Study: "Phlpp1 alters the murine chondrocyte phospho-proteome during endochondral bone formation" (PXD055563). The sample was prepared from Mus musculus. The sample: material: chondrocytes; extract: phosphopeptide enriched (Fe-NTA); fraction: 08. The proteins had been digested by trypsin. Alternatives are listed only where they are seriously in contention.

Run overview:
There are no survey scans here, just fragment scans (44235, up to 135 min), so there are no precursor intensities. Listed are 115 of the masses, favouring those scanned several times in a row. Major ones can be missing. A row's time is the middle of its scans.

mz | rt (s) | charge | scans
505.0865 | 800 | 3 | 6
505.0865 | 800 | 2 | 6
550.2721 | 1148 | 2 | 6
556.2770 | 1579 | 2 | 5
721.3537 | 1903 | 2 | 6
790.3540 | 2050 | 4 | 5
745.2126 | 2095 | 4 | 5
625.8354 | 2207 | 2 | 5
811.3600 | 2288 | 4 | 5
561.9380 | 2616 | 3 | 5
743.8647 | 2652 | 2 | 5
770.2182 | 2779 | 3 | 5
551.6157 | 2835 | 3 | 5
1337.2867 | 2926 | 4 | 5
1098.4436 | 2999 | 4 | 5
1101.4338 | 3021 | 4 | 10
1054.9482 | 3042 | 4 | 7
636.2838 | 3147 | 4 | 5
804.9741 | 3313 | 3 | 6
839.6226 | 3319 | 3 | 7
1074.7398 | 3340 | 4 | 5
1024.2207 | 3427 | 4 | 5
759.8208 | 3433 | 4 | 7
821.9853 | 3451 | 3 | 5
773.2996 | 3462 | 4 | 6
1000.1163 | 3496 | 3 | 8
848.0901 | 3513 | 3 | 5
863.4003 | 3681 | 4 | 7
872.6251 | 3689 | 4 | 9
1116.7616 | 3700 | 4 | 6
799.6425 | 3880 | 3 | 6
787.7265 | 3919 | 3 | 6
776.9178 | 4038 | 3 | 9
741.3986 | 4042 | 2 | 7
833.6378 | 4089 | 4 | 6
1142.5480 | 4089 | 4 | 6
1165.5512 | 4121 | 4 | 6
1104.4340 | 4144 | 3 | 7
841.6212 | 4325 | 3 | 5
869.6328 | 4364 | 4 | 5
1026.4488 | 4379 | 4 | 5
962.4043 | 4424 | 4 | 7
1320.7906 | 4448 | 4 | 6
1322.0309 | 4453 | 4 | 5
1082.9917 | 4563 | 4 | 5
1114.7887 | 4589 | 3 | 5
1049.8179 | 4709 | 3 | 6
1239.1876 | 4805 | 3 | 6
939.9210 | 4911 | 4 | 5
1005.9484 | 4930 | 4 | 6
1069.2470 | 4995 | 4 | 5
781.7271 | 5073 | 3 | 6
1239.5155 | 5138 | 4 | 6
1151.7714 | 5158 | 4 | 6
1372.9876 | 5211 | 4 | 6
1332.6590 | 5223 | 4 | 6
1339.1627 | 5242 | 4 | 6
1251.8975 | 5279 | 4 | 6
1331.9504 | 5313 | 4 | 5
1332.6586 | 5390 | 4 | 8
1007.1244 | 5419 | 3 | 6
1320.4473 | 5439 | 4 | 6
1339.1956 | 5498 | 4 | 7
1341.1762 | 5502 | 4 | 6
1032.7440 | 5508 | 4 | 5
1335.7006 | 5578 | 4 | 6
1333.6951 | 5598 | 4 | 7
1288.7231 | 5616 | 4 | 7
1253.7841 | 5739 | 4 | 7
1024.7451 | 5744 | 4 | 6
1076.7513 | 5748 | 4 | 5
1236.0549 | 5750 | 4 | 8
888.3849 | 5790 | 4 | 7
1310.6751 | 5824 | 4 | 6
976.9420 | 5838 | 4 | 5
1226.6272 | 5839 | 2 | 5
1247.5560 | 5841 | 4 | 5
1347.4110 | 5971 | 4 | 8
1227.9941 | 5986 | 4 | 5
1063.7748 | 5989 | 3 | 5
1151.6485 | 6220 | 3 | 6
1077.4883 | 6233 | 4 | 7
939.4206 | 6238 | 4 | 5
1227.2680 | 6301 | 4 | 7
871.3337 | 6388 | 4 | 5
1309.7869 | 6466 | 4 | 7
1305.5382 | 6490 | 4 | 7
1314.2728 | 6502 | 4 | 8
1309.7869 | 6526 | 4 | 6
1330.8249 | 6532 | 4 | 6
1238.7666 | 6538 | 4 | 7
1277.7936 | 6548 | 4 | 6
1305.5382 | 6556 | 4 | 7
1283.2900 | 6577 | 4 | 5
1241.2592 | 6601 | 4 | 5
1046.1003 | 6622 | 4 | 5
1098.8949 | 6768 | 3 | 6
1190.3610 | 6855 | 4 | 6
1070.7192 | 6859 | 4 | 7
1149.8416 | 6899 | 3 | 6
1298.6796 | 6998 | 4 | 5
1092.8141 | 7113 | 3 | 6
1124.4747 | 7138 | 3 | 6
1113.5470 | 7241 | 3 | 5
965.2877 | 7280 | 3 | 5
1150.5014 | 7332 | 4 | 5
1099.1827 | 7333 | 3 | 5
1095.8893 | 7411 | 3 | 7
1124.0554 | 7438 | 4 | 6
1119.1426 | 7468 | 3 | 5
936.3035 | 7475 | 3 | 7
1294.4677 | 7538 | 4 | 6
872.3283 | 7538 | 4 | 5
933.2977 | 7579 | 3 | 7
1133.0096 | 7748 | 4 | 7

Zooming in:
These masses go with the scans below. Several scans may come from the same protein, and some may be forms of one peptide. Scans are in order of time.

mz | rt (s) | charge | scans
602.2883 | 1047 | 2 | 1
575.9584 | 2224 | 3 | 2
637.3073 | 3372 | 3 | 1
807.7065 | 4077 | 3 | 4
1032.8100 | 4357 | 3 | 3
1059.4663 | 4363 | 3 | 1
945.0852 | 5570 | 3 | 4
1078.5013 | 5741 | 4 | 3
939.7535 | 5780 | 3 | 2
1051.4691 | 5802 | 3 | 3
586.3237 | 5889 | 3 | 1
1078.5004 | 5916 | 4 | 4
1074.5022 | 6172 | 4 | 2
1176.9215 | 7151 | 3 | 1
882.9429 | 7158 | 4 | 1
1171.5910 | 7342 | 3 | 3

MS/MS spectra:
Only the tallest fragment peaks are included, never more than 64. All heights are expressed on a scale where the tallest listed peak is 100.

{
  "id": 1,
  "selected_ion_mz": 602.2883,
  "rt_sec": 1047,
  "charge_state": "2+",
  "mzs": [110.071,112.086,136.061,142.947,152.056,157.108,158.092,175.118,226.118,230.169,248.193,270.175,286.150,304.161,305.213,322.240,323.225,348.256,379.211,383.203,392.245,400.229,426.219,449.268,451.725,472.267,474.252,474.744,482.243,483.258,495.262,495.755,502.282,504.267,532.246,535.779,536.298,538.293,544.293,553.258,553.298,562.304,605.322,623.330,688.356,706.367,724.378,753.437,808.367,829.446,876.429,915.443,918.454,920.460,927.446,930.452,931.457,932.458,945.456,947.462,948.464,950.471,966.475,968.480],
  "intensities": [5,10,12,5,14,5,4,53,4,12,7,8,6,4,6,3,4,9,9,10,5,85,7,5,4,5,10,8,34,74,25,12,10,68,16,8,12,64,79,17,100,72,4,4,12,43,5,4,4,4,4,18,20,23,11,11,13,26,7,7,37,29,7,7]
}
Peaks accounted for:
* 175.12 = y1
* 400.23 = y3
* 392.25 = b1
* 449.27 = b2
* 536.30 = b3
* 623.33 = b4
* 157.11 = y1-H2O
* 158.09 = y1-NH3
* 286.15 = y2-NH3
* 383.20 = y3-NH3
* 605.32 = b4-H2O
* 706.37 = b5-H3PO4
* 553.30 = precursor-H3PO4^2+
* 112.09 = imm R-NH3
* 305.21 = tag ion
Candidate: [TMTpro]-SGSST[Phospho]PQR (0.90); else [TMTpro]-SGSS[Phospho]TPQR (0.10)
The fragments leave the site open.
From: 5'-AMP-activated protein kinase catalytic subunit alpha-2 (Prkaa2, Q8BRK8)

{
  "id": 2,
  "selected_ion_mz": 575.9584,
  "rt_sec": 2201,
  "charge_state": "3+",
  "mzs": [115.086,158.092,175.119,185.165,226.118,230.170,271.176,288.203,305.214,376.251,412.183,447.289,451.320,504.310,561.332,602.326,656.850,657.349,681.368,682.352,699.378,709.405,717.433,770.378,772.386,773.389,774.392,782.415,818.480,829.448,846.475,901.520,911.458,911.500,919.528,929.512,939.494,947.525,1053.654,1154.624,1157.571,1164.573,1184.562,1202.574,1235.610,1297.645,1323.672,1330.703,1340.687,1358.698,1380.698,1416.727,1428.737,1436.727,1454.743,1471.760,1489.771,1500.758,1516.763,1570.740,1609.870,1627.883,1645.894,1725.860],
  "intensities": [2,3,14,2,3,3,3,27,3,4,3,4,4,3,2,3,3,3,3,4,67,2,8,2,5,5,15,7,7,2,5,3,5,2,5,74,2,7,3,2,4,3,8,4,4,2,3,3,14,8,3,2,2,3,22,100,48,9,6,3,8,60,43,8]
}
Peaks accounted for:
* 175.12 = y1
* 288.20 = y2
* 602.33 = y5
* 699.38 = y6
* 376.25 = b1
* 447.29 = b2
* 504.31 = b3
* 561.33 = b4
* 717.43 = b5
* 846.48 = b6
* 158.09 = y1-NH3
* 271.18 = y2-NH3
* 681.37 = y6-H2O
* 682.35 = y6-NH3
* 782.42 = y7-H3PO4
* 911.46 = y8-H3PO4
* 829.45 = b6-NH3
* 929.51 = b7-H3PO4
* 1154.62 = b9-H3PO4
* 1340.69 = b11-H3PO4
* 818.48 = a6
* 1725.86 = precursor
* 412.18 = int PQGE
* 305.21 = tag ion
Candidate: [TMTpro]-AAGGRET[Phospho]PQGELR (0.99)
From: SH3 domain-binding protein 5-like (Sh3bp5l, Q99LH9)

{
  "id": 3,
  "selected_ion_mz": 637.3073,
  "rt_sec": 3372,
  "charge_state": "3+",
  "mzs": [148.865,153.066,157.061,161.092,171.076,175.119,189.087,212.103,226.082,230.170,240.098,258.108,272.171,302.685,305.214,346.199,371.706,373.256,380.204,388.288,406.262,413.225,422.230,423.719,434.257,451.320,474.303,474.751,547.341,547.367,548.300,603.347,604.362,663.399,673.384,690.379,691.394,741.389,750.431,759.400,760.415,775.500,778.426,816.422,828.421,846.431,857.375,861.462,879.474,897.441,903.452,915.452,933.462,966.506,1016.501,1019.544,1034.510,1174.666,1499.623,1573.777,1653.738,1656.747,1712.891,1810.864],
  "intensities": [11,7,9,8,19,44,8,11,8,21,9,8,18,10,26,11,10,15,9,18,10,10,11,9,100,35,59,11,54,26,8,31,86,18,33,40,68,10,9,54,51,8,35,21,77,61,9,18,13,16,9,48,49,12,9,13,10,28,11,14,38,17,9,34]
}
Peaks accounted for:
* 175.12 = y1
* 373.26 = y3
* 474.30 = y4
* 603.35 = y5
* 690.38 = y6
* 857.38 = y7
* 434.26 = b1
* 547.34 = b2
* 604.36 = b3
* 691.39 = b4
* 778.43 = b5
* 879.47 = b6
* 966.51 = b7
* 759.40 = y7-H3PO4
* 380.20 = y7-H3PO4^2+
* 846.43 = y8-H3PO4
* 423.72 = y8-H3PO4^2+
* 933.46 = y9-H3PO4
* 1034.51 = y10-H3PO4
* 673.38 = b4-H2O
* 760.42 = b5-H2O
* 861.46 = b6-H2O
* 406.26 = a1
* 663.40 = a4
* 750.43 = a5
* 161.09 = int ST-CO
* 171.08 = int ST-H2O
* 189.09 = int ST
* 305.21 = tag ion
Candidate: [TMTpro]-EIGSSTSSS[Phospho]SETVVR (0.95)
From: FERM domain-containing protein 6 (Frmd6, Q8C0V9)

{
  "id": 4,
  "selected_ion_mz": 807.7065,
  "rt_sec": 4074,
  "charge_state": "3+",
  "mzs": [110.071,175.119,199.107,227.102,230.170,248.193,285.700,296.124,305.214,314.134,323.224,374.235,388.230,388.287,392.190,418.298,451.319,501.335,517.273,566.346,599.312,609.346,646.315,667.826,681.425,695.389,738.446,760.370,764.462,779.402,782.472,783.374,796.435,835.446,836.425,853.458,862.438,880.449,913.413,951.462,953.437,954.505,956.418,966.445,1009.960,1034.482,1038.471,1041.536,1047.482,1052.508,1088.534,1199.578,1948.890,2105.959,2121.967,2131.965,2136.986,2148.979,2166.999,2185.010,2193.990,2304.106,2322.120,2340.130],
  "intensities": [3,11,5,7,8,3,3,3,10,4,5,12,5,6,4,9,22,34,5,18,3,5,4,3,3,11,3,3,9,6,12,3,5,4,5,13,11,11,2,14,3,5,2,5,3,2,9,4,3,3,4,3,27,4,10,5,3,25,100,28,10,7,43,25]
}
Peaks accounted for:
* 451.32 = y1
* 566.35 = y2
* 695.39 = y3
* 796.44 = y4
* 853.46 = y5
* 954.51 = y6
* 1041.54 = y7
* 418.30 = b1
* 599.31 = b2
* 835.45 = y5-H2O
* 836.43 = y5-NH3
* 501.34 = b2-H3PO4
* 779.40 = b4-H2O
* 880.45 = b5-H3PO4
* 296.12 = int PES-H2O
* 314.13 = int PES
* 305.21 = tag ion
Candidate: [TMTpro]-LT[Phospho]PTT[Phospho]PESSSTGTEDK[TMTpro] with an M+2 precursor (0.45); else [TMTpro]-LT[Phospho]PT[Phospho]TPESSSTGTEDK[TMTpro] with an M+2 precursor (0.35); else [TMTpro]-LT[Phospho]PTTPES[Phospho]SSTGTEDK[TMTpro] with an M+2 precursor (0.05)
The fragments leave the site open.
From: Sequestosome-1 (Sqstm1, Q64337)

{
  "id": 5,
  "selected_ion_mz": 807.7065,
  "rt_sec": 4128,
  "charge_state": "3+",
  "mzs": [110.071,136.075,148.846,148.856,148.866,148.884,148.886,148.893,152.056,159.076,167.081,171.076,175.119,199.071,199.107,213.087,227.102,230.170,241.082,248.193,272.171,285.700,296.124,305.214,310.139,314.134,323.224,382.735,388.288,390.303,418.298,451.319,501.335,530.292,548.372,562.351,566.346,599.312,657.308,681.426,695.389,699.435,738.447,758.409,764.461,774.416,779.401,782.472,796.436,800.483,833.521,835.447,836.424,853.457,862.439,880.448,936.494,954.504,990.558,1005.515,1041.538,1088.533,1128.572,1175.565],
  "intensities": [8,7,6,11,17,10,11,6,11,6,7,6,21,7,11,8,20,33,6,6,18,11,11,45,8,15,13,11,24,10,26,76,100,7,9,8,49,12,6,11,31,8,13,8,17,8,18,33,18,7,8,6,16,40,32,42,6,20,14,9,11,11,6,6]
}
Peaks accounted for:
* 451.32 = y1
* 566.35 = y2
* 695.39 = y3
* 796.44 = y4
* 853.46 = y5
* 954.50 = y6
* 1041.54 = y7
* 1128.57 = y8
* 418.30 = b1
* 599.31 = b2
* 835.45 = y5-H2O
* 836.42 = y5-NH3
* 936.49 = y6-H2O
* 501.34 = b2-H3PO4
* 699.44 = b4-H3PO4
* 779.40 = b4-H2O
* 800.48 = b5-H3PO4
* 880.45 = b5-H2O
* 390.30 = a1
* 159.08 = int TG
* 199.11 = int PT
* 227.10 = int PE
* 305.21 = tag ion
Candidate: [TMTpro]-LT[Phospho]PTTPES[Phospho]SSTGTEDK[TMTpro] with an M+2 precursor (0.40); else [TMTpro]-LT[Phospho]PTT[Phospho]PESSSTGTEDK[TMTpro] with an M+2 precursor (0.40)
The fragments leave the site open.
From: Sequestosome-1 (Sqstm1, Q64337)

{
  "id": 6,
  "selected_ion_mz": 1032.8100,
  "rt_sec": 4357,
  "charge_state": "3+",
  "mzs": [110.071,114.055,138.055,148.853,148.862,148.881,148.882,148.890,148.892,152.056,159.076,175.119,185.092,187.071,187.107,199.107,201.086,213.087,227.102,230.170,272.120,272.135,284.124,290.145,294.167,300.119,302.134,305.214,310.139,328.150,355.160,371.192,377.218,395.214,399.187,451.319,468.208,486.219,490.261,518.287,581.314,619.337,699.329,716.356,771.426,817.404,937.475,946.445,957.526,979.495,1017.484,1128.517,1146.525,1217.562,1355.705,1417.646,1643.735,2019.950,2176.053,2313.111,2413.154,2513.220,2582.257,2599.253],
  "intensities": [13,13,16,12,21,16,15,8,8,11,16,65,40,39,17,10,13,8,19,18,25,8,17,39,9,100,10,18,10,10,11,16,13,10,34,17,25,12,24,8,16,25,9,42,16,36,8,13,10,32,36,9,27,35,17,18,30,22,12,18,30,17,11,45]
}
Peaks accounted for:
* 175.12 = y1
* 290.15 = y2
* 490.26 = y4
* 716.36 = y6
* 817.40 = y7
* 946.45 = y8
* 1017.48 = y9
* 1146.53 = y10
* 1217.56 = y11
* 1417.65 = y13
* 1643.74 = y15
* 114.06 = b1
* 185.09 = b2
* 300.12 = b3
* 399.19 = b4
* 486.22 = b5
* 979.50 = b9
* 272.14 = y2-H2O
* 699.33 = y6-NH3
* 1128.52 = y10-H2O
* 2019.95 = y19-H3PO4
* 2176.05 = y20-H3PO4
* 2313.11 = y21-H3PO4
* 2513.22 = y23-H3PO4
* 468.21 = b5-H2O
* 1355.71 = b13-H3PO4
* 371.19 = a4
* 159.08 = int AD-CO
* 187.07 = int AD
* 187.11 = int VS
* 199.11 = int TP
* 201.09 = int EA
* 227.10 = int PE
* 284.12 = int DVS-H2O
* 294.17 = int HR
* 302.13 = int DVS
* 310.14 = int ETP-H2O
* 328.15 = int ETP
* 395.21 = int THR
* 110.07 = imm H
Candidate: [Acetyl]-AADVSVTHRPPLS[Phospho]PEAEAEAETPETVDR (0.99)
From: Ribonucleoprotein PTB-binding 1 (Raver1, Q9CW46)

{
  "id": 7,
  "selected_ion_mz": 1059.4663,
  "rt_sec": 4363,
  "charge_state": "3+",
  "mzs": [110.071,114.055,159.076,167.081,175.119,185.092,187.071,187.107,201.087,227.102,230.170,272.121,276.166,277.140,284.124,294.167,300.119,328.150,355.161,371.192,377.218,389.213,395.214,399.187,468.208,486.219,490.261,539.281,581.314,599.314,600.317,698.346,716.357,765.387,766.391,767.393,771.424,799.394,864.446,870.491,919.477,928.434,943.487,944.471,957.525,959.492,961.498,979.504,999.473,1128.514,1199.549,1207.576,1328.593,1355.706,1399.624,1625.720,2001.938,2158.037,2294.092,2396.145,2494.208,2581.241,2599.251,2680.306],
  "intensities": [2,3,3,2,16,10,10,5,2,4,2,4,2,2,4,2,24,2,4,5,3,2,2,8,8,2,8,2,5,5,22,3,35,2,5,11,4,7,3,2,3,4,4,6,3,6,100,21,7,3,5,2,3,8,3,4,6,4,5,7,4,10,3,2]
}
Compared with scan 6, this peptide measures about 79.97 Da heavier. Shared peaks include scan 6's b1, b2, b3, b4, b5, y1, y4 and y6.
Peaks accounted for:
* 175.12 = y1
* 389.21 = y3
* 490.26 = y4
* 716.36 = y6
* 114.06 = b1
* 185.09 = b2
* 300.12 = b3
* 399.19 = b4
* 486.22 = b5
* 698.35 = y6-H2O
* 799.39 = y7-H3PO4
* 928.43 = y8-H3PO4
* 999.47 = y9-H3PO4
* 1128.51 = y10-H3PO4
* 1199.55 = y11-H3PO4
* 1328.59 = y12-H3PO4
* 1399.62 = y13-H3PO4
* 1625.72 = y15-H3PO4
* 167.08 = b2-H2O
* 468.21 = b5-H2O
* 1355.71 = b13-H3PO4
* 272.12 = a3
* 371.19 = a4
* 159.08 = int AD-CO
* 187.07 = int AD
* 187.11 = int VS
* 201.09 = int EA
* 227.10 = int PE
* 294.17 = int HR
* 328.15 = int PET
* 395.21 = int THR
* 110.07 = imm H
Candidate: [Acetyl]-AADVSVTHRPPLS[Phospho]PEAEAEAET[Phospho]PETVDR (0.95)
From: Ribonucleoprotein PTB-binding 1 (Raver1, Q9CW46)

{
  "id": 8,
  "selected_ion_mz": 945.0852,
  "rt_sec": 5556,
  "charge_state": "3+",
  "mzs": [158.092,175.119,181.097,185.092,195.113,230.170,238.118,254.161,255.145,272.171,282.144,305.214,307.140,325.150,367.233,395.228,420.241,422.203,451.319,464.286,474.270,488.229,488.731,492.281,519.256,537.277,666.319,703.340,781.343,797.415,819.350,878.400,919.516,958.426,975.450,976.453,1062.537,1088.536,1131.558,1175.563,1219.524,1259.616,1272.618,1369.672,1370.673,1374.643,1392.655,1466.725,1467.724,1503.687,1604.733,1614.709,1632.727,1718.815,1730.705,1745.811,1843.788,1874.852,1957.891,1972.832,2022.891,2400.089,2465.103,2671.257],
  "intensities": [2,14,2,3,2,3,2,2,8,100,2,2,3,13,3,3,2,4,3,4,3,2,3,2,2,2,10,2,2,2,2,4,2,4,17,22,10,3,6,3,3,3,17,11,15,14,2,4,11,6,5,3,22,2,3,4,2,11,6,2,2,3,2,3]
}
Peaks accounted for:
* 175.12 = y1
* 272.17 = y2
* 420.24 = b1
* 1062.54 = b6
* 1730.71 = b11
* 1843.79 = b12
* 1972.83 = b13
* 158.09 = y1-NH3
* 254.16 = y2-H2O
* 255.15 = y2-NH3
* 797.42 = y7-CH4SO
* 422.20 = y7-H2O^2+
* 1131.56 = b7-H3PO4
* 1259.62 = b8-H3PO4
* 1374.64 = b9-H3PO4
* 1503.69 = b10-H3PO4
* 1632.73 = b11-H3PO4
* 1745.81 = b12-H3PO4
* 1874.85 = b13-H3PO4
* 305.21 = tag ion
Candidate: [TMTpro]-DRLEEDS[Phospho]QDEEIEM[Oxidation]LVDDPR (0.99)
From: FERM domain-containing protein 6 (Frmd6, Q8C0V9)

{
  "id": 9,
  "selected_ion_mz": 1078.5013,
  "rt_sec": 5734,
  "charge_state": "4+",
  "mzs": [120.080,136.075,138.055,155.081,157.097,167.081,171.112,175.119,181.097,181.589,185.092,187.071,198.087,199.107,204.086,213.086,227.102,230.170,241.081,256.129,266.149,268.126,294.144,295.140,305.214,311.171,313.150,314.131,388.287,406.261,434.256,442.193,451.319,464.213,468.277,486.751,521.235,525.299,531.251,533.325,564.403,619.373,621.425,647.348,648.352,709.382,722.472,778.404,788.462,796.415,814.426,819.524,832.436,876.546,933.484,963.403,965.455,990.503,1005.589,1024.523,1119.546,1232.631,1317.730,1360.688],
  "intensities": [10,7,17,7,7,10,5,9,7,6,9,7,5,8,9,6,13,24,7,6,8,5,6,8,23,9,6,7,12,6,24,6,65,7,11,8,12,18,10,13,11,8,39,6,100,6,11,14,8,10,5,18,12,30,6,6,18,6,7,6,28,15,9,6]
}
Peaks accounted for:
* 451.32 = y1
* 564.40 = y2
* 621.43 = y3
* 722.47 = y4
* 819.52 = y5
* 876.55 = y6
* 1005.59 = y7
* 1317.73 = y10
* 434.26 = b1
* 533.33 = b2
* 648.35 = b3
* 832.44 = b5
* 933.48 = b6
* 990.50 = b7
* 1119.55 = b8
* 1232.63 = b9
* 1360.69 = b10
* 814.43 = b5-H2O
* 406.26 = a1
* 155.08 = int GP
* 157.10 = int PS-CO
* 167.08 = int PS-H2O
* 171.11 = int GL
* 181.10 = int PT-H2O
* 185.09 = int PS
* 187.07 = int GE
* 199.11 = int PT
* 213.09 = int DP
* 227.10 = int PE
* 256.13 = int GPT
* 295.14 = int PSQ-H2O
* 313.15 = int PSQ
* 442.19 = int PSQE
* 305.21 = tag ion
Candidate: [TMTpro]-EVDPSTGELQS[Phospho]LQM[Oxidation]PES[Phospho]EGPSSLDPSQEGPTGLK[TMTpro] (0.20); else [TMTpro]-EVDPSTGELQS[Phospho]LQM[Oxidation]PESEGPS[Phospho]SLDPSQEGPTGLK[TMTpro] (0.20); else [TMTpro]-EVDPSTGELQS[Phospho]LQM[Oxidation]PESEGPSS[Phospho]LDPSQEGPTGLK[TMTpro] (0.15); else [TMTpro]-EVDPSTGELQSLQM[Oxidation]PESEGPS[Phospho]S[Phospho]LDPSQEGPTGLK[TMTpro] (0.15)
The fragments leave the site open.
From: Sequestosome-1 (Sqstm1, Q64337), if the peptide is right

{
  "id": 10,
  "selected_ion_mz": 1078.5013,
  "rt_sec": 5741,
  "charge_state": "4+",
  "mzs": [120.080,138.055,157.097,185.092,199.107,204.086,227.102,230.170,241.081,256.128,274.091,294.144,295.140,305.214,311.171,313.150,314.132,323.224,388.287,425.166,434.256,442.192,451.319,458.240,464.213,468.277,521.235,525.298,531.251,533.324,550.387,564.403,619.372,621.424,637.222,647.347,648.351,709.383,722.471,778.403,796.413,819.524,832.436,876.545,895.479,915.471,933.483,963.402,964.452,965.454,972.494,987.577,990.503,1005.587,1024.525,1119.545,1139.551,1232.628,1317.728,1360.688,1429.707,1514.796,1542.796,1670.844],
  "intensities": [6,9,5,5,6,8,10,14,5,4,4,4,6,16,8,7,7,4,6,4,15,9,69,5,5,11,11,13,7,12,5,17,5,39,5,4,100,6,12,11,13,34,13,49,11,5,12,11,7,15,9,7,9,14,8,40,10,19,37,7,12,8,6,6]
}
Peaks accounted for:
* 451.32 = y1
* 564.40 = y2
* 621.42 = y3
* 722.47 = y4
* 819.52 = y5
* 876.55 = y6
* 1005.59 = y7
* 1317.73 = y10
* 434.26 = b1
* 533.32 = b2
* 648.35 = b3
* 832.44 = b5
* 933.48 = b6
* 990.50 = b7
* 1119.55 = b8
* 1232.63 = b9
* 1360.69 = b10
* 987.58 = y7-H2O
* 915.47 = b6-H2O
* 972.49 = b7-H2O
* 1429.71 = b11-H3PO4
* 1542.80 = b12-H3PO4
* 1670.84 = b13-H3PO4
* 157.10 = int PS-CO
* 185.09 = int PS
* 199.11 = int PT
* 227.10 = int PE
* 256.13 = int GPT
* 295.14 = int PSQ-H2O
* 313.15 = int PSQ
* 442.19 = int PSQE
* 305.21 = tag ion
Candidate: [TMTpro]-EVDPSTGELQS[Phospho]LQM[Oxidation]PES[Phospho]EGPSSLDPSQEGPTGLK[TMTpro] (0.25); else [TMTpro]-EVDPSTGELQS[Phospho]LQM[Oxidation]PESEGPS[Phospho]SLDPSQEGPTGLK[TMTpro] (0.20); else [TMTpro]-EVDPSTGELQS[Phospho]LQM[Oxidation]PESEGPSS[Phospho]LDPSQEGPTGLK[TMTpro] (0.20); else [TMTpro]-EVDPSTGELQSLQM[Oxidation]PESEGPS[Phospho]S[Phospho]LDPSQEGPTGLK[TMTpro] (0.10)
The fragments leave the site open.
From: Sequestosome-1 (Sqstm1, Q64337), if the peptide is right

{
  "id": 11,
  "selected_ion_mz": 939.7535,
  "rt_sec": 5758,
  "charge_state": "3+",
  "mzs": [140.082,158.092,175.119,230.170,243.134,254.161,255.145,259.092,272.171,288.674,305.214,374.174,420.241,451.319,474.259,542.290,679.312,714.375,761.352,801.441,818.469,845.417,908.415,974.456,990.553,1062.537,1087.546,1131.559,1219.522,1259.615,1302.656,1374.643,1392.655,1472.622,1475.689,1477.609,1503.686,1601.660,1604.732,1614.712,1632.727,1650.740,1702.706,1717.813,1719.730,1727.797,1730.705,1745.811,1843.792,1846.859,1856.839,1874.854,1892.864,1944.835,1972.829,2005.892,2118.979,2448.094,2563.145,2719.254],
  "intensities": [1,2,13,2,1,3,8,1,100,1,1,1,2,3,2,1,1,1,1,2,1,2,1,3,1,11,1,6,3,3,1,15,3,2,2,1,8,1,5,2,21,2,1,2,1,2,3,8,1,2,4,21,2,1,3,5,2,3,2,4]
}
Against scan 8, this peptide measures about 16.00 Da lighter. Recurring here: that scan's b1, b6, b11, b12, b13, y1 and y2.
Peaks accounted for:
* 175.12 = y1
* 272.17 = y2
* 714.38 = y6
* 845.42 = y7
* 974.46 = y8
* 1087.55 = y9
* 420.24 = b1
* 288.67 = b2^2+
* 818.47 = b4
* 474.26 = b5^2+
* 1062.54 = b6
* 1472.62 = b9
* 1601.66 = b10
* 1730.71 = b11
* 1843.79 = b12
* 1972.83 = b13
* 158.09 = y1-NH3
* 254.16 = y2-H2O
* 255.15 = y2-NH3
* 801.44 = b4-NH3
* 1131.56 = b7-H3PO4
* 1259.62 = b8-H3PO4
* 1374.64 = b9-H3PO4
* 1503.69 = b10-H3PO4
* 1632.73 = b11-H3PO4
* 1745.81 = b12-H3PO4
* 1874.85 = b13-H3PO4
* 2005.89 = b14-H3PO4
* 2118.98 = b15-H3PO4
* 2448.09 = b18-H3PO4
* 1702.71 = a11
* 1944.84 = a13
* 243.13 = int LE
* 259.09 = int EE
* 374.17 = int IEM
* 305.21 = tag ion
Candidate: [TMTpro]-DRLEEDS[Phospho]QDEEIEMLVDDPR (0.99)
From: FERM domain-containing protein 6 (Frmd6, Q8C0V9)

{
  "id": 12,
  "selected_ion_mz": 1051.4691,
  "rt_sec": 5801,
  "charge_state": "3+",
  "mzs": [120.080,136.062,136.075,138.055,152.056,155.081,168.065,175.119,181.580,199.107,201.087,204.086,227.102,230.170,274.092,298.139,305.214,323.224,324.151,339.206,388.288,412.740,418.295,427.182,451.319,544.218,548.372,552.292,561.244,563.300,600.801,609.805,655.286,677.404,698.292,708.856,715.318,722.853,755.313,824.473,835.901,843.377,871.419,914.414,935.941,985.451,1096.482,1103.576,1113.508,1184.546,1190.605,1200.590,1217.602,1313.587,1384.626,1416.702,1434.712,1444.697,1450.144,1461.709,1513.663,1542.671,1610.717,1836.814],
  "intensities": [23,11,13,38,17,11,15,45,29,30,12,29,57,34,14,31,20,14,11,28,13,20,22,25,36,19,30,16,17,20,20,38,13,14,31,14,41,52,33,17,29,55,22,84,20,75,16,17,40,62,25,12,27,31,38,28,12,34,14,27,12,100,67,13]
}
Peaks accounted for:
* 175.12 = y1
* 561.24 = y4
* 715.32 = y6
* 843.38 = y8
* 914.41 = y9
* 985.45 = y10
* 1113.51 = y11
* 1184.55 = y12
* 1313.59 = y13
* 1384.63 = y14
* 1513.66 = y15
* 1610.72 = y16
* 1836.81 = y18
* 1542.67 = b9
* 544.22 = y4-NH3
* 698.29 = y6-NH3
* 755.31 = y7-NH3
* 1096.48 = y11-NH3
* 677.40 = b3-H3PO4
* 339.21 = b3-H3PO4^2+
* 824.47 = b4-H3PO4
* 412.74 = b4-H3PO4^2+
* 609.81 = b7-H3PO4^2+
* 1444.70 = b9-H3PO4
* 722.85 = b9-H3PO4^2+
* 835.90 = b11-H3PO4^2+
* 871.42 = b12-H3PO4^2+
* 935.94 = b13-H3PO4^2+
* 155.08 = int GP
* 199.11 = int PE-CO
* 201.09 = int EA
* 227.10 = int PE
* 298.14 = int PEA
* 427.18 = int EPEA
* 120.08 = imm F
* 305.21 = tag ion
Candidate: [TMTpro]-RFS[Phospho]FC[Carbamidomethyl]FSPEPEAEAQAAAGPGPC[Carbamidomethyl]ER (0.95)
From: Sequestosome-1 (Sqstm1, Q64337)

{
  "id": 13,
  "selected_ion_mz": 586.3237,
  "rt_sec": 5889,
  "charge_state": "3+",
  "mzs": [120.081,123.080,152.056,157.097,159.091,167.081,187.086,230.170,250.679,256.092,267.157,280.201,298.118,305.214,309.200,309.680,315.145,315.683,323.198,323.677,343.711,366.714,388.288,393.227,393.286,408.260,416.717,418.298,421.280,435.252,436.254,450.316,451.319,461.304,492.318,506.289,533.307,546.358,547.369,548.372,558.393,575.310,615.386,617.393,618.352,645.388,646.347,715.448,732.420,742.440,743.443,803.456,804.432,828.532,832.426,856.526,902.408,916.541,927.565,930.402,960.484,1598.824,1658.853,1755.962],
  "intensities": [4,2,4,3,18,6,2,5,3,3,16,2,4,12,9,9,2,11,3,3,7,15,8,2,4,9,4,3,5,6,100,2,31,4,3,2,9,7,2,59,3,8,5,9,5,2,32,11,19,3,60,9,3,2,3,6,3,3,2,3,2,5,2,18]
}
Peaks accounted for:
* 451.32 = y1
* 548.37 = y2
* 436.25 = b1
* 533.31 = b2
* 743.44 = b4
* 856.53 = b5
* 927.57 = b6
* 617.39 = y3-H3PO4
* 309.20 = y3-H3PO4^2+
* 732.42 = y4-H3PO4
* 366.71 = y4-H3PO4^2+
* 803.46 = y5-H3PO4
* 916.54 = y6-H3PO4
* 408.26 = a1
* 715.45 = a4
* 828.53 = a5
* 421.28 = int PPLI
* 492.32 = int PPLIA
* 305.21 = tag ion
Candidate: [TMTpro]-MPPLIADS[Phospho]PK[TMTpro] (0.99)
From: 5'-AMP-activated protein kinase catalytic subunit alpha-2 (Prkaa2, Q8BRK8)

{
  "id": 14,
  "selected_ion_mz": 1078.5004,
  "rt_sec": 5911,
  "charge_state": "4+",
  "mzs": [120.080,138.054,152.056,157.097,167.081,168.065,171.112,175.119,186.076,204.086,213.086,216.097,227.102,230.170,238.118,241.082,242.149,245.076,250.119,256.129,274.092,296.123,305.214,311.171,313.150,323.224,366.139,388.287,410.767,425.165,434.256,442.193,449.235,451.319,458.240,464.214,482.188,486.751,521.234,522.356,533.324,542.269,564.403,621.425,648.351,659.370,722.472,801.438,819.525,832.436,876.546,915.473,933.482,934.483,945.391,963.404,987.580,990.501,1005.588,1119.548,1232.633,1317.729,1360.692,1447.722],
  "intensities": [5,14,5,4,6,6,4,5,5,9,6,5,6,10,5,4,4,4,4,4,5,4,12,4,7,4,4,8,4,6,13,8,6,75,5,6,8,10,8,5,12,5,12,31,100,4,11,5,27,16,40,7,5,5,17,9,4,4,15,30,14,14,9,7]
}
Peaks accounted for:
* 451.32 = y1
* 564.40 = y2
* 621.43 = y3
* 722.47 = y4
* 819.53 = y5
* 876.55 = y6
* 1005.59 = y7
* 1317.73 = y10
* 659.37 = y10^2+
* 434.26 = b1
* 533.32 = b2
* 648.35 = b3
* 832.44 = b5
* 933.48 = b6
* 990.50 = b7
* 1119.55 = b8
* 1232.63 = b9
* 1360.69 = b10
* 1447.72 = b11
* 987.58 = y7-H2O
* 915.47 = b6-H2O
* 171.11 = int GL
* 213.09 = int DP
* 216.10 = int QS
* 227.10 = int PE
* 238.12 = int GPT-H2O
* 242.15 = int LQ
* 256.13 = int GPT
* 313.15 = int PSQ
* 442.19 = int PSQE
* 305.21 = tag ion
* 934.48 = b6 iso1
Candidate: [TMTpro]-EVDPSTGELQSLQM[Oxidation]PESEGPS[Phospho]S[Phospho]LDPSQEGPTGLK[TMTpro] (0.30); else [TMTpro]-EVDPSTGELQSLQM[Oxidation]PES[Phospho]EGPS[Phospho]SLDPSQEGPTGLK[TMTpro] (0.30); else [TMTpro]-EVDPSTGELQSLQM[Oxidation]PES[Phospho]EGPSS[Phospho]LDPSQEGPTGLK[TMTpro] (0.30)
The fragments leave the site open.
From: Sequestosome-1 (Sqstm1, Q64337)

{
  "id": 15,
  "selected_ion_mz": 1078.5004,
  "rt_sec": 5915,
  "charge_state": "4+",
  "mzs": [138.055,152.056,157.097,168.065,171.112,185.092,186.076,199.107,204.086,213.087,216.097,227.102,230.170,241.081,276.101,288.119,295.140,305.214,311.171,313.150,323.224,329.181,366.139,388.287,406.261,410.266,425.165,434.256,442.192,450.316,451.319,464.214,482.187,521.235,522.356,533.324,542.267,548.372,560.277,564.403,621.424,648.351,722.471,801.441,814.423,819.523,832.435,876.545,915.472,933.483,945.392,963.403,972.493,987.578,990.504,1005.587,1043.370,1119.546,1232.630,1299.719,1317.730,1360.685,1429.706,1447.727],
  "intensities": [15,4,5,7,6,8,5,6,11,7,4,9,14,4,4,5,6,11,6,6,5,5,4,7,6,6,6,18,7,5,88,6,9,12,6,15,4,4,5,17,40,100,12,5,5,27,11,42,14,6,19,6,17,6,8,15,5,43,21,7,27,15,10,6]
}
Peaks accounted for:
* 451.32 = y1
* 564.40 = y2
* 621.42 = y3
* 722.47 = y4
* 819.52 = y5
* 410.27 = y5^2+
* 876.55 = y6
* 1005.59 = y7
* 1317.73 = y10
* 434.26 = b1
* 533.32 = b2
* 648.35 = b3
* 832.44 = b5
* 933.48 = b6
* 990.50 = b7
* 1119.55 = b8
* 1232.63 = b9
* 1360.69 = b10
* 1447.73 = b11
* 987.58 = y7-H2O
* 1299.72 = y10-H2O
* 814.42 = b5-H2O
* 915.47 = b6-H2O
* 972.49 = b7-H2O
* 1429.71 = b11-H2O
* 406.26 = a1
* 157.10 = int PS-CO
* 171.11 = int GL
* 185.09 = int PS
* 199.11 = int PT
* 213.09 = int DP
* 216.10 = int QS
* 227.10 = int PE
* 276.10 = int QM[Oxidation]
* 288.12 = int TGE
* 295.14 = int PSQ-H2O
* 311.17 = int LQS-H2O
* 313.15 = int PSQ
* 329.18 = int LQS
* 442.19 = int PSQE
* 305.21 = tag ion
Candidate: [TMTpro]-EVDPSTGELQSLQM[Oxidation]PESEGPS[Phospho]S[Phospho]LDPSQEGPTGLK[TMTpro] (0.30); else [TMTpro]-EVDPSTGELQSLQM[Oxidation]PES[Phospho]EGPS[Phospho]SLDPSQEGPTGLK[TMTpro] (0.25); else [TMTpro]-EVDPSTGELQSLQM[Oxidation]PES[Phospho]EGPSS[Phospho]LDPSQEGPTGLK[TMTpro] (0.25)
The fragments leave the site open.
From: Sequestosome-1 (Sqstm1, Q64337), if the peptide is right

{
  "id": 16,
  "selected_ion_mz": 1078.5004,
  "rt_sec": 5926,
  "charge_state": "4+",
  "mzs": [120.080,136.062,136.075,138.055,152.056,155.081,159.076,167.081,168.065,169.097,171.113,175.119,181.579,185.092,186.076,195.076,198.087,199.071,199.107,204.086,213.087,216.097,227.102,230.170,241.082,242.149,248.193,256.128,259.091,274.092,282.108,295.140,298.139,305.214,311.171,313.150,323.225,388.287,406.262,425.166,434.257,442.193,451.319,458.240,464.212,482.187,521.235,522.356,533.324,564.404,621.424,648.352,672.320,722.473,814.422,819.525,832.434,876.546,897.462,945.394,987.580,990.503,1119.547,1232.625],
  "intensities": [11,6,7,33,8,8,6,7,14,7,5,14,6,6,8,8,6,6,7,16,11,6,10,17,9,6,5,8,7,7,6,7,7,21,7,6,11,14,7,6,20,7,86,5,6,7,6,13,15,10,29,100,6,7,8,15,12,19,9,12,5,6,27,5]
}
Peaks accounted for:
* 451.32 = y1
* 564.40 = y2
* 621.42 = y3
* 722.47 = y4
* 819.53 = y5
* 876.55 = y6
* 434.26 = b1
* 533.32 = b2
* 648.35 = b3
* 832.43 = b5
* 990.50 = b7
* 1119.55 = b8
* 1232.63 = b9
* 987.58 = y7-H2O
* 814.42 = b5-H2O
* 406.26 = a1
* 155.08 = int GP
* 159.08 = int TG
* 167.08 = int PS-H2O
* 171.11 = int GL
* 185.09 = int PS
* 198.09 = int SQ-H2O
* 199.11 = int PT
* 213.09 = int DP
* 216.10 = int SQ
* 227.10 = int PE
* 242.15 = int LQ
* 256.13 = int GPT
* 295.14 = int PSQ-H2O
* 313.15 = int PSQ
* 442.19 = int PSQE
* 305.21 = tag ion
Candidate: [TMTpro]-EVDPSTGELQS[Phospho]LQM[Oxidation]PES[Phospho]EGPSSLDPSQEGPTGLK[TMTpro] (0.15); else [TMTpro]-EVDPSTGELQS[Phospho]LQM[Oxidation]PESEGPS[Phospho]SLDPSQEGPTGLK[TMTpro] (0.15); else [TMTpro]-EVDPSTGELQS[Phospho]LQM[Oxidation]PESEGPSS[Phospho]LDPSQEGPTGLK[TMTpro] (0.10); else [TMTpro]-EVDPSTGELQS[Phospho]LQM[Oxidation]PESEGPSSLDPS[Phospho]QEGPTGLK[TMTpro] (0.10)
The fragments leave the site open.
From: Sequestosome-1 (Sqstm1, Q64337), if the peptide is right

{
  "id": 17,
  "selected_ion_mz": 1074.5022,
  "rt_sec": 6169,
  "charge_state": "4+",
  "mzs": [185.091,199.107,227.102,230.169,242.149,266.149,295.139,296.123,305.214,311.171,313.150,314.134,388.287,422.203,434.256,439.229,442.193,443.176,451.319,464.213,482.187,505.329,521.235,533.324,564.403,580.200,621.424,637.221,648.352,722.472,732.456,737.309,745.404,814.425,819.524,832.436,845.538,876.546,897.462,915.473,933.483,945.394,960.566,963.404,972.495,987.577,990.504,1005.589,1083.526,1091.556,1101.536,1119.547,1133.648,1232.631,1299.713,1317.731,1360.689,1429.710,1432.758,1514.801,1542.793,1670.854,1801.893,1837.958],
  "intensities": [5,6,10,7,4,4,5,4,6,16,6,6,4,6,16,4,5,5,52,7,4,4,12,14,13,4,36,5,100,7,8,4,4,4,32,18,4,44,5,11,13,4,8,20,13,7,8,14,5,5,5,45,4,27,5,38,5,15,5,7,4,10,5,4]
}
Peaks accounted for:
* 451.32 = y1
* 564.40 = y2
* 621.42 = y3
* 722.47 = y4
* 819.52 = y5
* 876.55 = y6
* 1005.59 = y7
* 1133.65 = y8
* 1317.73 = y10
* 1432.76 = y11
* 434.26 = b1
* 533.32 = b2
* 648.35 = b3
* 745.40 = b4
* 832.44 = b5
* 933.48 = b6
* 990.50 = b7
* 1119.55 = b8
* 1232.63 = b9
* 1360.69 = b10
* 987.58 = y7-H2O
* 1299.71 = y10-H2O
* 814.43 = b5-H2O
* 915.47 = b6-H2O
* 972.50 = b7-H2O
* 1101.54 = b8-H2O
* 1429.71 = b11-H3PO4
* 1542.79 = b12-H3PO4
* 1670.85 = b13-H3PO4
* 1801.89 = b14-H3PO4
* 505.33 = a2
* 1091.56 = a8
* 185.09 = int PS
* 199.11 = int PT
* 227.10 = int PE
* 242.15 = int LQ
* 295.14 = int PSQ-H2O
* 313.15 = int PSQ
* 442.19 = int PSQE
* 305.21 = tag ion
Candidate: [TMTpro]-EVDPSTGELQS[Phospho]LQMPES[Phospho]EGPSSLDPSQEGPTGLK[TMTpro] (0.35); else [TMTpro]-EVDPSTGELQS[Phospho]LQMPESEGPS[Phospho]SLDPSQEGPTGLK[TMTpro] (0.30); else [TMTpro]-EVDPSTGELQS[Phospho]LQMPESEGPSS[Phospho]LDPSQEGPTGLK[TMTpro] (0.25)
The fragments leave the site open.
From: Sequestosome-1 (Sqstm1, Q64337)

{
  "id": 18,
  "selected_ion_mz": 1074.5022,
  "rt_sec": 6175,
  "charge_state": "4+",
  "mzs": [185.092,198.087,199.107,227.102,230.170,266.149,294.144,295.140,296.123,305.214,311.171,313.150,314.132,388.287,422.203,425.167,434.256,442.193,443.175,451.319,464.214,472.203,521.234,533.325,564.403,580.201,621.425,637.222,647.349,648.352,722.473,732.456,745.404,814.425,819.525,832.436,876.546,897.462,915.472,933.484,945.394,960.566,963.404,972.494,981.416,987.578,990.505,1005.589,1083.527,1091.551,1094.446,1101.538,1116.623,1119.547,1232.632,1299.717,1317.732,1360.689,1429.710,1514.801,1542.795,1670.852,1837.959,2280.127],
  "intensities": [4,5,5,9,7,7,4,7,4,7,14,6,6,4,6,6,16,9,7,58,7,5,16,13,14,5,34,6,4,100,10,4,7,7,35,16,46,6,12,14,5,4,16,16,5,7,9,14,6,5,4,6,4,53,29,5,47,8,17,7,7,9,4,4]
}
Peaks accounted for:
* 451.32 = y1
* 564.40 = y2
* 621.43 = y3
* 722.47 = y4
* 819.53 = y5
* 876.55 = y6
* 1005.59 = y7
* 1317.73 = y10
* 434.26 = b1
* 533.33 = b2
* 648.35 = b3
* 745.40 = b4
* 832.44 = b5
* 933.48 = b6
* 990.51 = b7
* 1119.55 = b8
* 1232.63 = b9
* 1360.69 = b10
* 987.58 = y7-H2O
* 1116.62 = y8-NH3
* 1299.72 = y10-H2O
* 814.43 = b5-H2O
* 915.47 = b6-H2O
* 972.49 = b7-H2O
* 1101.54 = b8-H2O
* 1429.71 = b11-H3PO4
* 1542.80 = b12-H3PO4
* 1670.85 = b13-H3PO4
* 1091.55 = a8
* 185.09 = int PS
* 199.11 = int PT
* 227.10 = int PE
* 295.14 = int PSQ-H2O
* 313.15 = int PSQ
* 442.19 = int PSQE
* 472.20 = int PSTGE
* 305.21 = tag ion
Candidate: [TMTpro]-EVDPSTGELQS[Phospho]LQMPES[Phospho]EGPSSLDPSQEGPTGLK[TMTpro] (0.30); else [TMTpro]-EVDPSTGELQS[Phospho]LQMPESEGPS[Phospho]SLDPSQEGPTGLK[TMTpro] (0.25); else [TMTpro]-EVDPSTGELQS[Phospho]LQMPESEGPSS[Phospho]LDPSQEGPTGLK[TMTpro] (0.20); else [TMTpro]-EVDPSTGELQSLQMPESEGPS[Phospho]S[Phospho]LDPSQEGPTGLK[TMTpro] (0.05)
The fragments leave the site open.
From: Sequestosome-1 (Sqstm1, Q64337), if the peptide is right

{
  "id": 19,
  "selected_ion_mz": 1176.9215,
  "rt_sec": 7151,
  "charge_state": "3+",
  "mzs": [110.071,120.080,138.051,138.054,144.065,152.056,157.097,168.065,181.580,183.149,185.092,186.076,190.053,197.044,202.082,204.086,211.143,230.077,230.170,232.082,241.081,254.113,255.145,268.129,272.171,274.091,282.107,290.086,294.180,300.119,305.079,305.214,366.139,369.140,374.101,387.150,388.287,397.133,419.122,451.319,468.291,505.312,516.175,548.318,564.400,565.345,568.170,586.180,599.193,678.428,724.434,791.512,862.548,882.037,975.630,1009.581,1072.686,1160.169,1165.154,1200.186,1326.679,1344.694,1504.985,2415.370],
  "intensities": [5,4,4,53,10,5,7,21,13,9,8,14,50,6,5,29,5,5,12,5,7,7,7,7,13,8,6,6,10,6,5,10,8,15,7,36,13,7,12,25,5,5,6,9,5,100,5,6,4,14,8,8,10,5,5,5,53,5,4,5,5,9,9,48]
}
Peaks accounted for:
* 272.17 = y2
* 468.29 = y4
* 565.35 = y5
* 678.43 = y6
* 791.51 = y7
* 862.55 = y8
* 975.63 = y9
* 1072.69 = y10
* 1504.99 = y11
* 882.04 = y13^2+
* 190.05 = b1
* 305.08 = b2
* 419.12 = b3
* 516.18 = b4
* 255.15 = y2-NH3
* 548.32 = y5-NH3
* 1009.58 = y16-H3PO4^2+
* 1160.17 = y19-H3PO4^2+
* 241.08 = b2-CH4SO
* 586.18 = b5-NH3
* 282.11 = int SDP-H2O
* 294.18 = int PPV
* 300.12 = int SDP
* 387.15 = int PSSD
* 305.21 = tag ion
Candidate: [Acetyl]-M[Oxidation]DNPSSDPLPSTLS[Phospho]GEEEK[TMTpro]PLALLPPVPR (0.90)
From: Zinc finger protein 524 (Znf524, Q9D0B1)

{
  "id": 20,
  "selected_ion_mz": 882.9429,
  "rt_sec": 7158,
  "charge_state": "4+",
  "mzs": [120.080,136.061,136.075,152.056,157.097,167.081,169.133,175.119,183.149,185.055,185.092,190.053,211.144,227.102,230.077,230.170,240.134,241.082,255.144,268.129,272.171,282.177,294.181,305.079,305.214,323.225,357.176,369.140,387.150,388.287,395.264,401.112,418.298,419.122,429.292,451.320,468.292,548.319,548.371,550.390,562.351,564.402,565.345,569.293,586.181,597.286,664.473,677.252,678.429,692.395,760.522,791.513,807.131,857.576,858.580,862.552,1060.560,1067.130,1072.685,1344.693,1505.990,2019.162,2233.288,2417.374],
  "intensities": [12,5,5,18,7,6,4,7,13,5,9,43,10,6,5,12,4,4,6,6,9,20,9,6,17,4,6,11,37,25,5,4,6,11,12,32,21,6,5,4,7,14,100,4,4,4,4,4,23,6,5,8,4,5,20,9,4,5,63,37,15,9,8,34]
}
Peaks accounted for:
* 175.12 = y1
* 272.17 = y2
* 468.29 = y4
* 565.35 = y5
* 678.43 = y6
* 791.51 = y7
* 862.55 = y8
* 1072.69 = y10
* 190.05 = b1
* 305.08 = b2
* 419.12 = b3
* 255.14 = y2-NH3
* 548.32 = y5-NH3
* 241.08 = b2-CH4SO
* 401.11 = b3-H2O
* 586.18 = b5-NH3
* 294.18 = int PPV
* 387.15 = int PSSD
* 395.26 = int PLAL
* 597.29 = int PSSDPL
* 305.21 = tag ion
Candidate: [Acetyl]-M[Oxidation]DNPSSDPLPSTLS[Phospho]GEEEK[TMTpro]PLALLPPVPR (0.20); else [Acetyl]-M[Oxidation]DNPSSDPLPS[Phospho]TLSGEEEK[TMTpro]PLALLPPVPR (0.20); else [Acetyl]-M[Oxidation]DNPS[Phospho]SDPLPSTLSGEEEK[TMTpro]PLALLPPVPR (0.20); else [Acetyl]-M[Oxidation]DNPSS[Phospho]DPLPSTLSGEEEK[TMTpro]PLALLPPVPR (0.15)
The fragments leave the site open.
From: Zinc finger protein 524 (Znf524, Q9D0B1), if the peptide is right

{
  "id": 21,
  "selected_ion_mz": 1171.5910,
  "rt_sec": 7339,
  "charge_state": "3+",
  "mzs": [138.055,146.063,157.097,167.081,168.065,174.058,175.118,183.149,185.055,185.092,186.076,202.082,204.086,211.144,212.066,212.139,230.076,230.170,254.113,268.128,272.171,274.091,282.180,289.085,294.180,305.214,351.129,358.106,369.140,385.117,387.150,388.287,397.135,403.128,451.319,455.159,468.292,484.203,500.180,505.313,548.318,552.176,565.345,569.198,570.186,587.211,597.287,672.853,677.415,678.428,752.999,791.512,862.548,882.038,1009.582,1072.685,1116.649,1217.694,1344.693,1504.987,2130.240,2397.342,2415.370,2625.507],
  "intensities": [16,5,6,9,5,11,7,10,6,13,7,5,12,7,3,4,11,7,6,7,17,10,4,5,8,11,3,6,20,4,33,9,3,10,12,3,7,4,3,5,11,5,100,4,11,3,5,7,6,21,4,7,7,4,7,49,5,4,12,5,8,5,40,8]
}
Compared with scan 19, the neutral mass is about 15.99 Da lighter. The peaks in common include that scan's y4, y5, y6, y7, y8, y10, y11 and y13^2+. Shifted by that mass: scan 19's b1 to 174.06, b2 to 289.09, b3 to 403.13, b4 to 500.18.
Peaks accounted for:
* 175.12 = y1
* 272.17 = y2
* 468.29 = y4
* 565.35 = y5
* 678.43 = y6
* 791.51 = y7
* 862.55 = y8
* 1072.69 = y10
* 1504.99 = y11
* 753.00 = y11^2+
* 882.04 = y13^2+
* 174.06 = b1
* 289.09 = b2
* 403.13 = b3
* 500.18 = b4
* 587.21 = b5
* 548.32 = y5-NH3
* 1009.58 = y16-H3PO4^2+
* 1116.65 = y18-H3PO4^2+
* 385.12 = b3-H2O
* 569.20 = b5-H2O
* 570.19 = b5-NH3
* 146.06 = a1
* 157.10 = int PS-CO
* 167.08 = int PS-H2O
* 183.15 = int PL-CO
* 185.09 = int PS
* 202.08 = int DN-CO
* 211.14 = int PL
* 230.08 = int DN
* 282.18 = int PLA
* 294.18 = int PPV
* 387.15 = int PSSD
* 484.20 = int PSSDP
* 597.29 = int PSSDPL
* 305.21 = tag ion
Candidate: [Acetyl]-MDNPSSDPLPSTLS[Phospho]GEEEK[TMTpro]PLALLPPVPR (0.95)
From: Zinc finger protein 524 (Znf524, Q9D0B1)

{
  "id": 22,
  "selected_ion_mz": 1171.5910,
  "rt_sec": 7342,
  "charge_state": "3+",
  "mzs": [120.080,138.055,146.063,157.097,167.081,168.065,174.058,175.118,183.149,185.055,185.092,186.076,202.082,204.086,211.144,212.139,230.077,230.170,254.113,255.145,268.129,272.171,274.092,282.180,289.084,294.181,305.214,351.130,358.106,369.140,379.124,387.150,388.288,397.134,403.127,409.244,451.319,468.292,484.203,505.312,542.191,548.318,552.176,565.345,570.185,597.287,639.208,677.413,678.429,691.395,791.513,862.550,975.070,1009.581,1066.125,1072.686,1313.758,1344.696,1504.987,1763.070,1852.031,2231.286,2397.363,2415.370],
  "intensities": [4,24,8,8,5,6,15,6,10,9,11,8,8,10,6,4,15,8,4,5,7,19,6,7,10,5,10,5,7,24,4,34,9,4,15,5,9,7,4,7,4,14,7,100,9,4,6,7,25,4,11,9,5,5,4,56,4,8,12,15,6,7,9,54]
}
The same precursor as scan 21 and at about the same time. Recurring here: scan 21's y2, y4, y5, y6, y7, y8, y10 and y11.
Peaks accounted for:
* 175.12 = y1
* 272.17 = y2
* 468.29 = y4
* 565.35 = y5
* 678.43 = y6
* 791.51 = y7
* 862.55 = y8
* 1072.69 = y10
* 1504.99 = y11
* 1763.07 = y13
* 975.07 = y15^2+
* 174.06 = b1
* 289.08 = b2
* 403.13 = b3
* 255.15 = y2-NH3
* 548.32 = y5-NH3
* 1009.58 = y16-H3PO4^2+
* 1066.13 = y17-H3PO4^2+
* 1313.76 = y22-H3PO4^2+
* 570.19 = b5-NH3
* 146.06 = a1
* 157.10 = int PS-CO
* 167.08 = int PS-H2O
* 183.15 = int PL-CO
* 185.09 = int PS
* 202.08 = int DN-CO
* 211.14 = int PL
* 230.08 = int DN
* 282.18 = int PLA
* 294.18 = int PPV
* 387.15 = int PSSD
* 484.20 = int PSSDP
* 597.29 = int PSSDPL
* 691.40 = int EEK[TMTpro]
* 305.21 = tag ion
Candidate: [Acetyl]-MDNPSSDPLPSTLS[Phospho]GEEEK[TMTpro]PLALLPPVPR (0.98)
From: Zinc finger protein 524 (Znf524, Q9D0B1)

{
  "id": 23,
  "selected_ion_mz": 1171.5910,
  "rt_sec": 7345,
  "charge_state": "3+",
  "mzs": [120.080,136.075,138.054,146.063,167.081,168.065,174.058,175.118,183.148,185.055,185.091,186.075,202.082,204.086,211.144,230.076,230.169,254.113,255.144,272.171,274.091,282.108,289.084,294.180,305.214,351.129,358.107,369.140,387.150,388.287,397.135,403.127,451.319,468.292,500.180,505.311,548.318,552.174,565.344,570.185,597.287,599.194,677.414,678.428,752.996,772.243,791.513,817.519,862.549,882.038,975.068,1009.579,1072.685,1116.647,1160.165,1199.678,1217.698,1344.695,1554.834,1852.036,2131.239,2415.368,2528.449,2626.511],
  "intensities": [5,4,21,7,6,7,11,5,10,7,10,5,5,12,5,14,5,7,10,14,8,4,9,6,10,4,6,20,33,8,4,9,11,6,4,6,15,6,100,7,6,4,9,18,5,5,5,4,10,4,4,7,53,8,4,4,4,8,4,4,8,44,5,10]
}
Same precursor as scan 21 and at about the same time. The peaks in common include that scan's y4, y5, y6, y7, y8, y10, y11^2+ and y13^2+.
Peaks accounted for:
* 175.12 = y1
* 272.17 = y2
* 468.29 = y4
* 565.34 = y5
* 678.43 = y6
* 791.51 = y7
* 862.55 = y8
* 1072.69 = y10
* 753.00 = y11^2+
* 817.52 = y12^2+
* 882.04 = y13^2+
* 975.07 = y15^2+
* 174.06 = b1
* 289.08 = b2
* 403.13 = b3
* 500.18 = b4
* 255.14 = y2-NH3
* 548.32 = y5-NH3
* 1009.58 = y16-H3PO4^2+
* 2131.24 = y17-H3PO4
* 1116.65 = y18-H3PO4^2+
* 1160.17 = y19-H3PO4^2+
* 2626.51 = y22-H3PO4
* 570.19 = b5-NH3
* 772.24 = b7-NH3
* 146.06 = a1
* 167.08 = int PS-H2O
* 183.15 = int PL-CO
* 185.09 = int PS
* 202.08 = int DN-CO
* 211.14 = int PL
* 230.08 = int DN
* 294.18 = int PPV
* 387.15 = int PSSD
* 597.29 = int PSSDPL
* 305.21 = tag ion
Candidate: [Acetyl]-MDNPSSDPLPSTLS[Phospho]GEEEK[TMTpro]PLALLPPVPR (0.98)
From: Zinc finger protein 524 (Znf524, Q9D0B1)

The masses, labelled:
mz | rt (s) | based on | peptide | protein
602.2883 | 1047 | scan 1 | [TMTpro]-SGSST[Phospho]PQR (site uncertain) | Prkaa2
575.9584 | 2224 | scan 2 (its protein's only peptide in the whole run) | [TMTpro]-AAGGRET[Phospho]PQGELR | Sh3bp5l (rests on one peptide)
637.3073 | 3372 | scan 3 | [TMTpro]-EIGSSTSSS[Phospho]SETVVR | Frmd6
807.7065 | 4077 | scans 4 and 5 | [TMTpro]-LT[Phospho]PTT[Phospho]PESSSTGTEDK[TMTpro] with an M+2 precursor (site uncertain) | Sqstm1
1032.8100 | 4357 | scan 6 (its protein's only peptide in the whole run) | [Acetyl]-AADVSVTHRPPLS[Phospho]PEAEAEAETPETVDR | Raver1 (rests on one peptide)
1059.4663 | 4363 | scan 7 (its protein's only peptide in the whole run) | [Acetyl]-AADVSVTHRPPLS[Phospho]PEAEAEAET[Phospho]PETVDR | Raver1 (rests on one peptide)
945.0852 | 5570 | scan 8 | [TMTpro]-DRLEEDS[Phospho]QDEEIEM[Oxidation]LVDDPR | Frmd6
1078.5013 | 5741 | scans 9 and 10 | [TMTpro]-EVDPSTGELQS[Phospho]LQM[Oxidation]PES[Phospho]EGPSSLDPSQEGPTGLK[TMTpro] (only a guess) | Sqstm1, if the peptide is right
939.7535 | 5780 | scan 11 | [TMTpro]-DRLEEDS[Phospho]QDEEIEMLVDDPR | Frmd6
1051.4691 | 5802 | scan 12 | [TMTpro]-RFS[Phospho]FC[Carbamidomethyl]FSPEPEAEAQAAAGPGPC[Carbamidomethyl]ER | Sqstm1
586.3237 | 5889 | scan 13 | [TMTpro]-MPPLIADS[Phospho]PK[TMTpro] | Prkaa2
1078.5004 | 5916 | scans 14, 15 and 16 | [TMTpro]-EVDPSTGELQSLQM[Oxidation]PESEGPS[Phospho]S[Phospho]LDPSQEGPTGLK[TMTpro] (site uncertain) | Sqstm1
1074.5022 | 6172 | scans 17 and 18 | [TMTpro]-EVDPSTGELQS[Phospho]LQMPES[Phospho]EGPSSLDPSQEGPTGLK[TMTpro] (site uncertain) | Sqstm1
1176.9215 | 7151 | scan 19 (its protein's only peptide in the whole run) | [Acetyl]-M[Oxidation]DNPSSDPLPSTLS[Phospho]GEEEK[TMTpro]PLALLPPVPR | Znf524 (rests on one peptide)
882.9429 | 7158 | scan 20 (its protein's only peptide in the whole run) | [Acetyl]-M[Oxidation]DNPSSDPLPSTLS[Phospho]GEEEK[TMTpro]PLALLPPVPR (only a guess) | Znf524, if the peptide is right (rests on one peptide)
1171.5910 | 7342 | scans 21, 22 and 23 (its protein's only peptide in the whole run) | [Acetyl]-MDNPSSDPLPSTLS[Phospho]GEEEK[TMTpro]PLALLPPVPR | Znf524 (rests on one peptide)

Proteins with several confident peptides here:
- Scans 1 and 13: 2 peptides of 5'-AMP-activated protein kinase catalytic subunit alpha-2 (Prkaa2, Q8BRK8). These scans cover residues 370-379 and 481-488 of its 552 residues.
- Scans 3, 8 and 11: 2 peptides of FERM domain-containing protein 6 (Frmd6, Q8C0V9). These scans cover residues 444-463 and 503-517 of its 622 residues.
- Scans 4, 5, 12, 14 and 17: 3 peptides of Sequestosome-1 (Sqstm1, Q64337). These scans cover residues 22-46, 268-283 and 347-380 of its 442 residues. Scans 9, 10, 15, 16 and 18 may belong here too.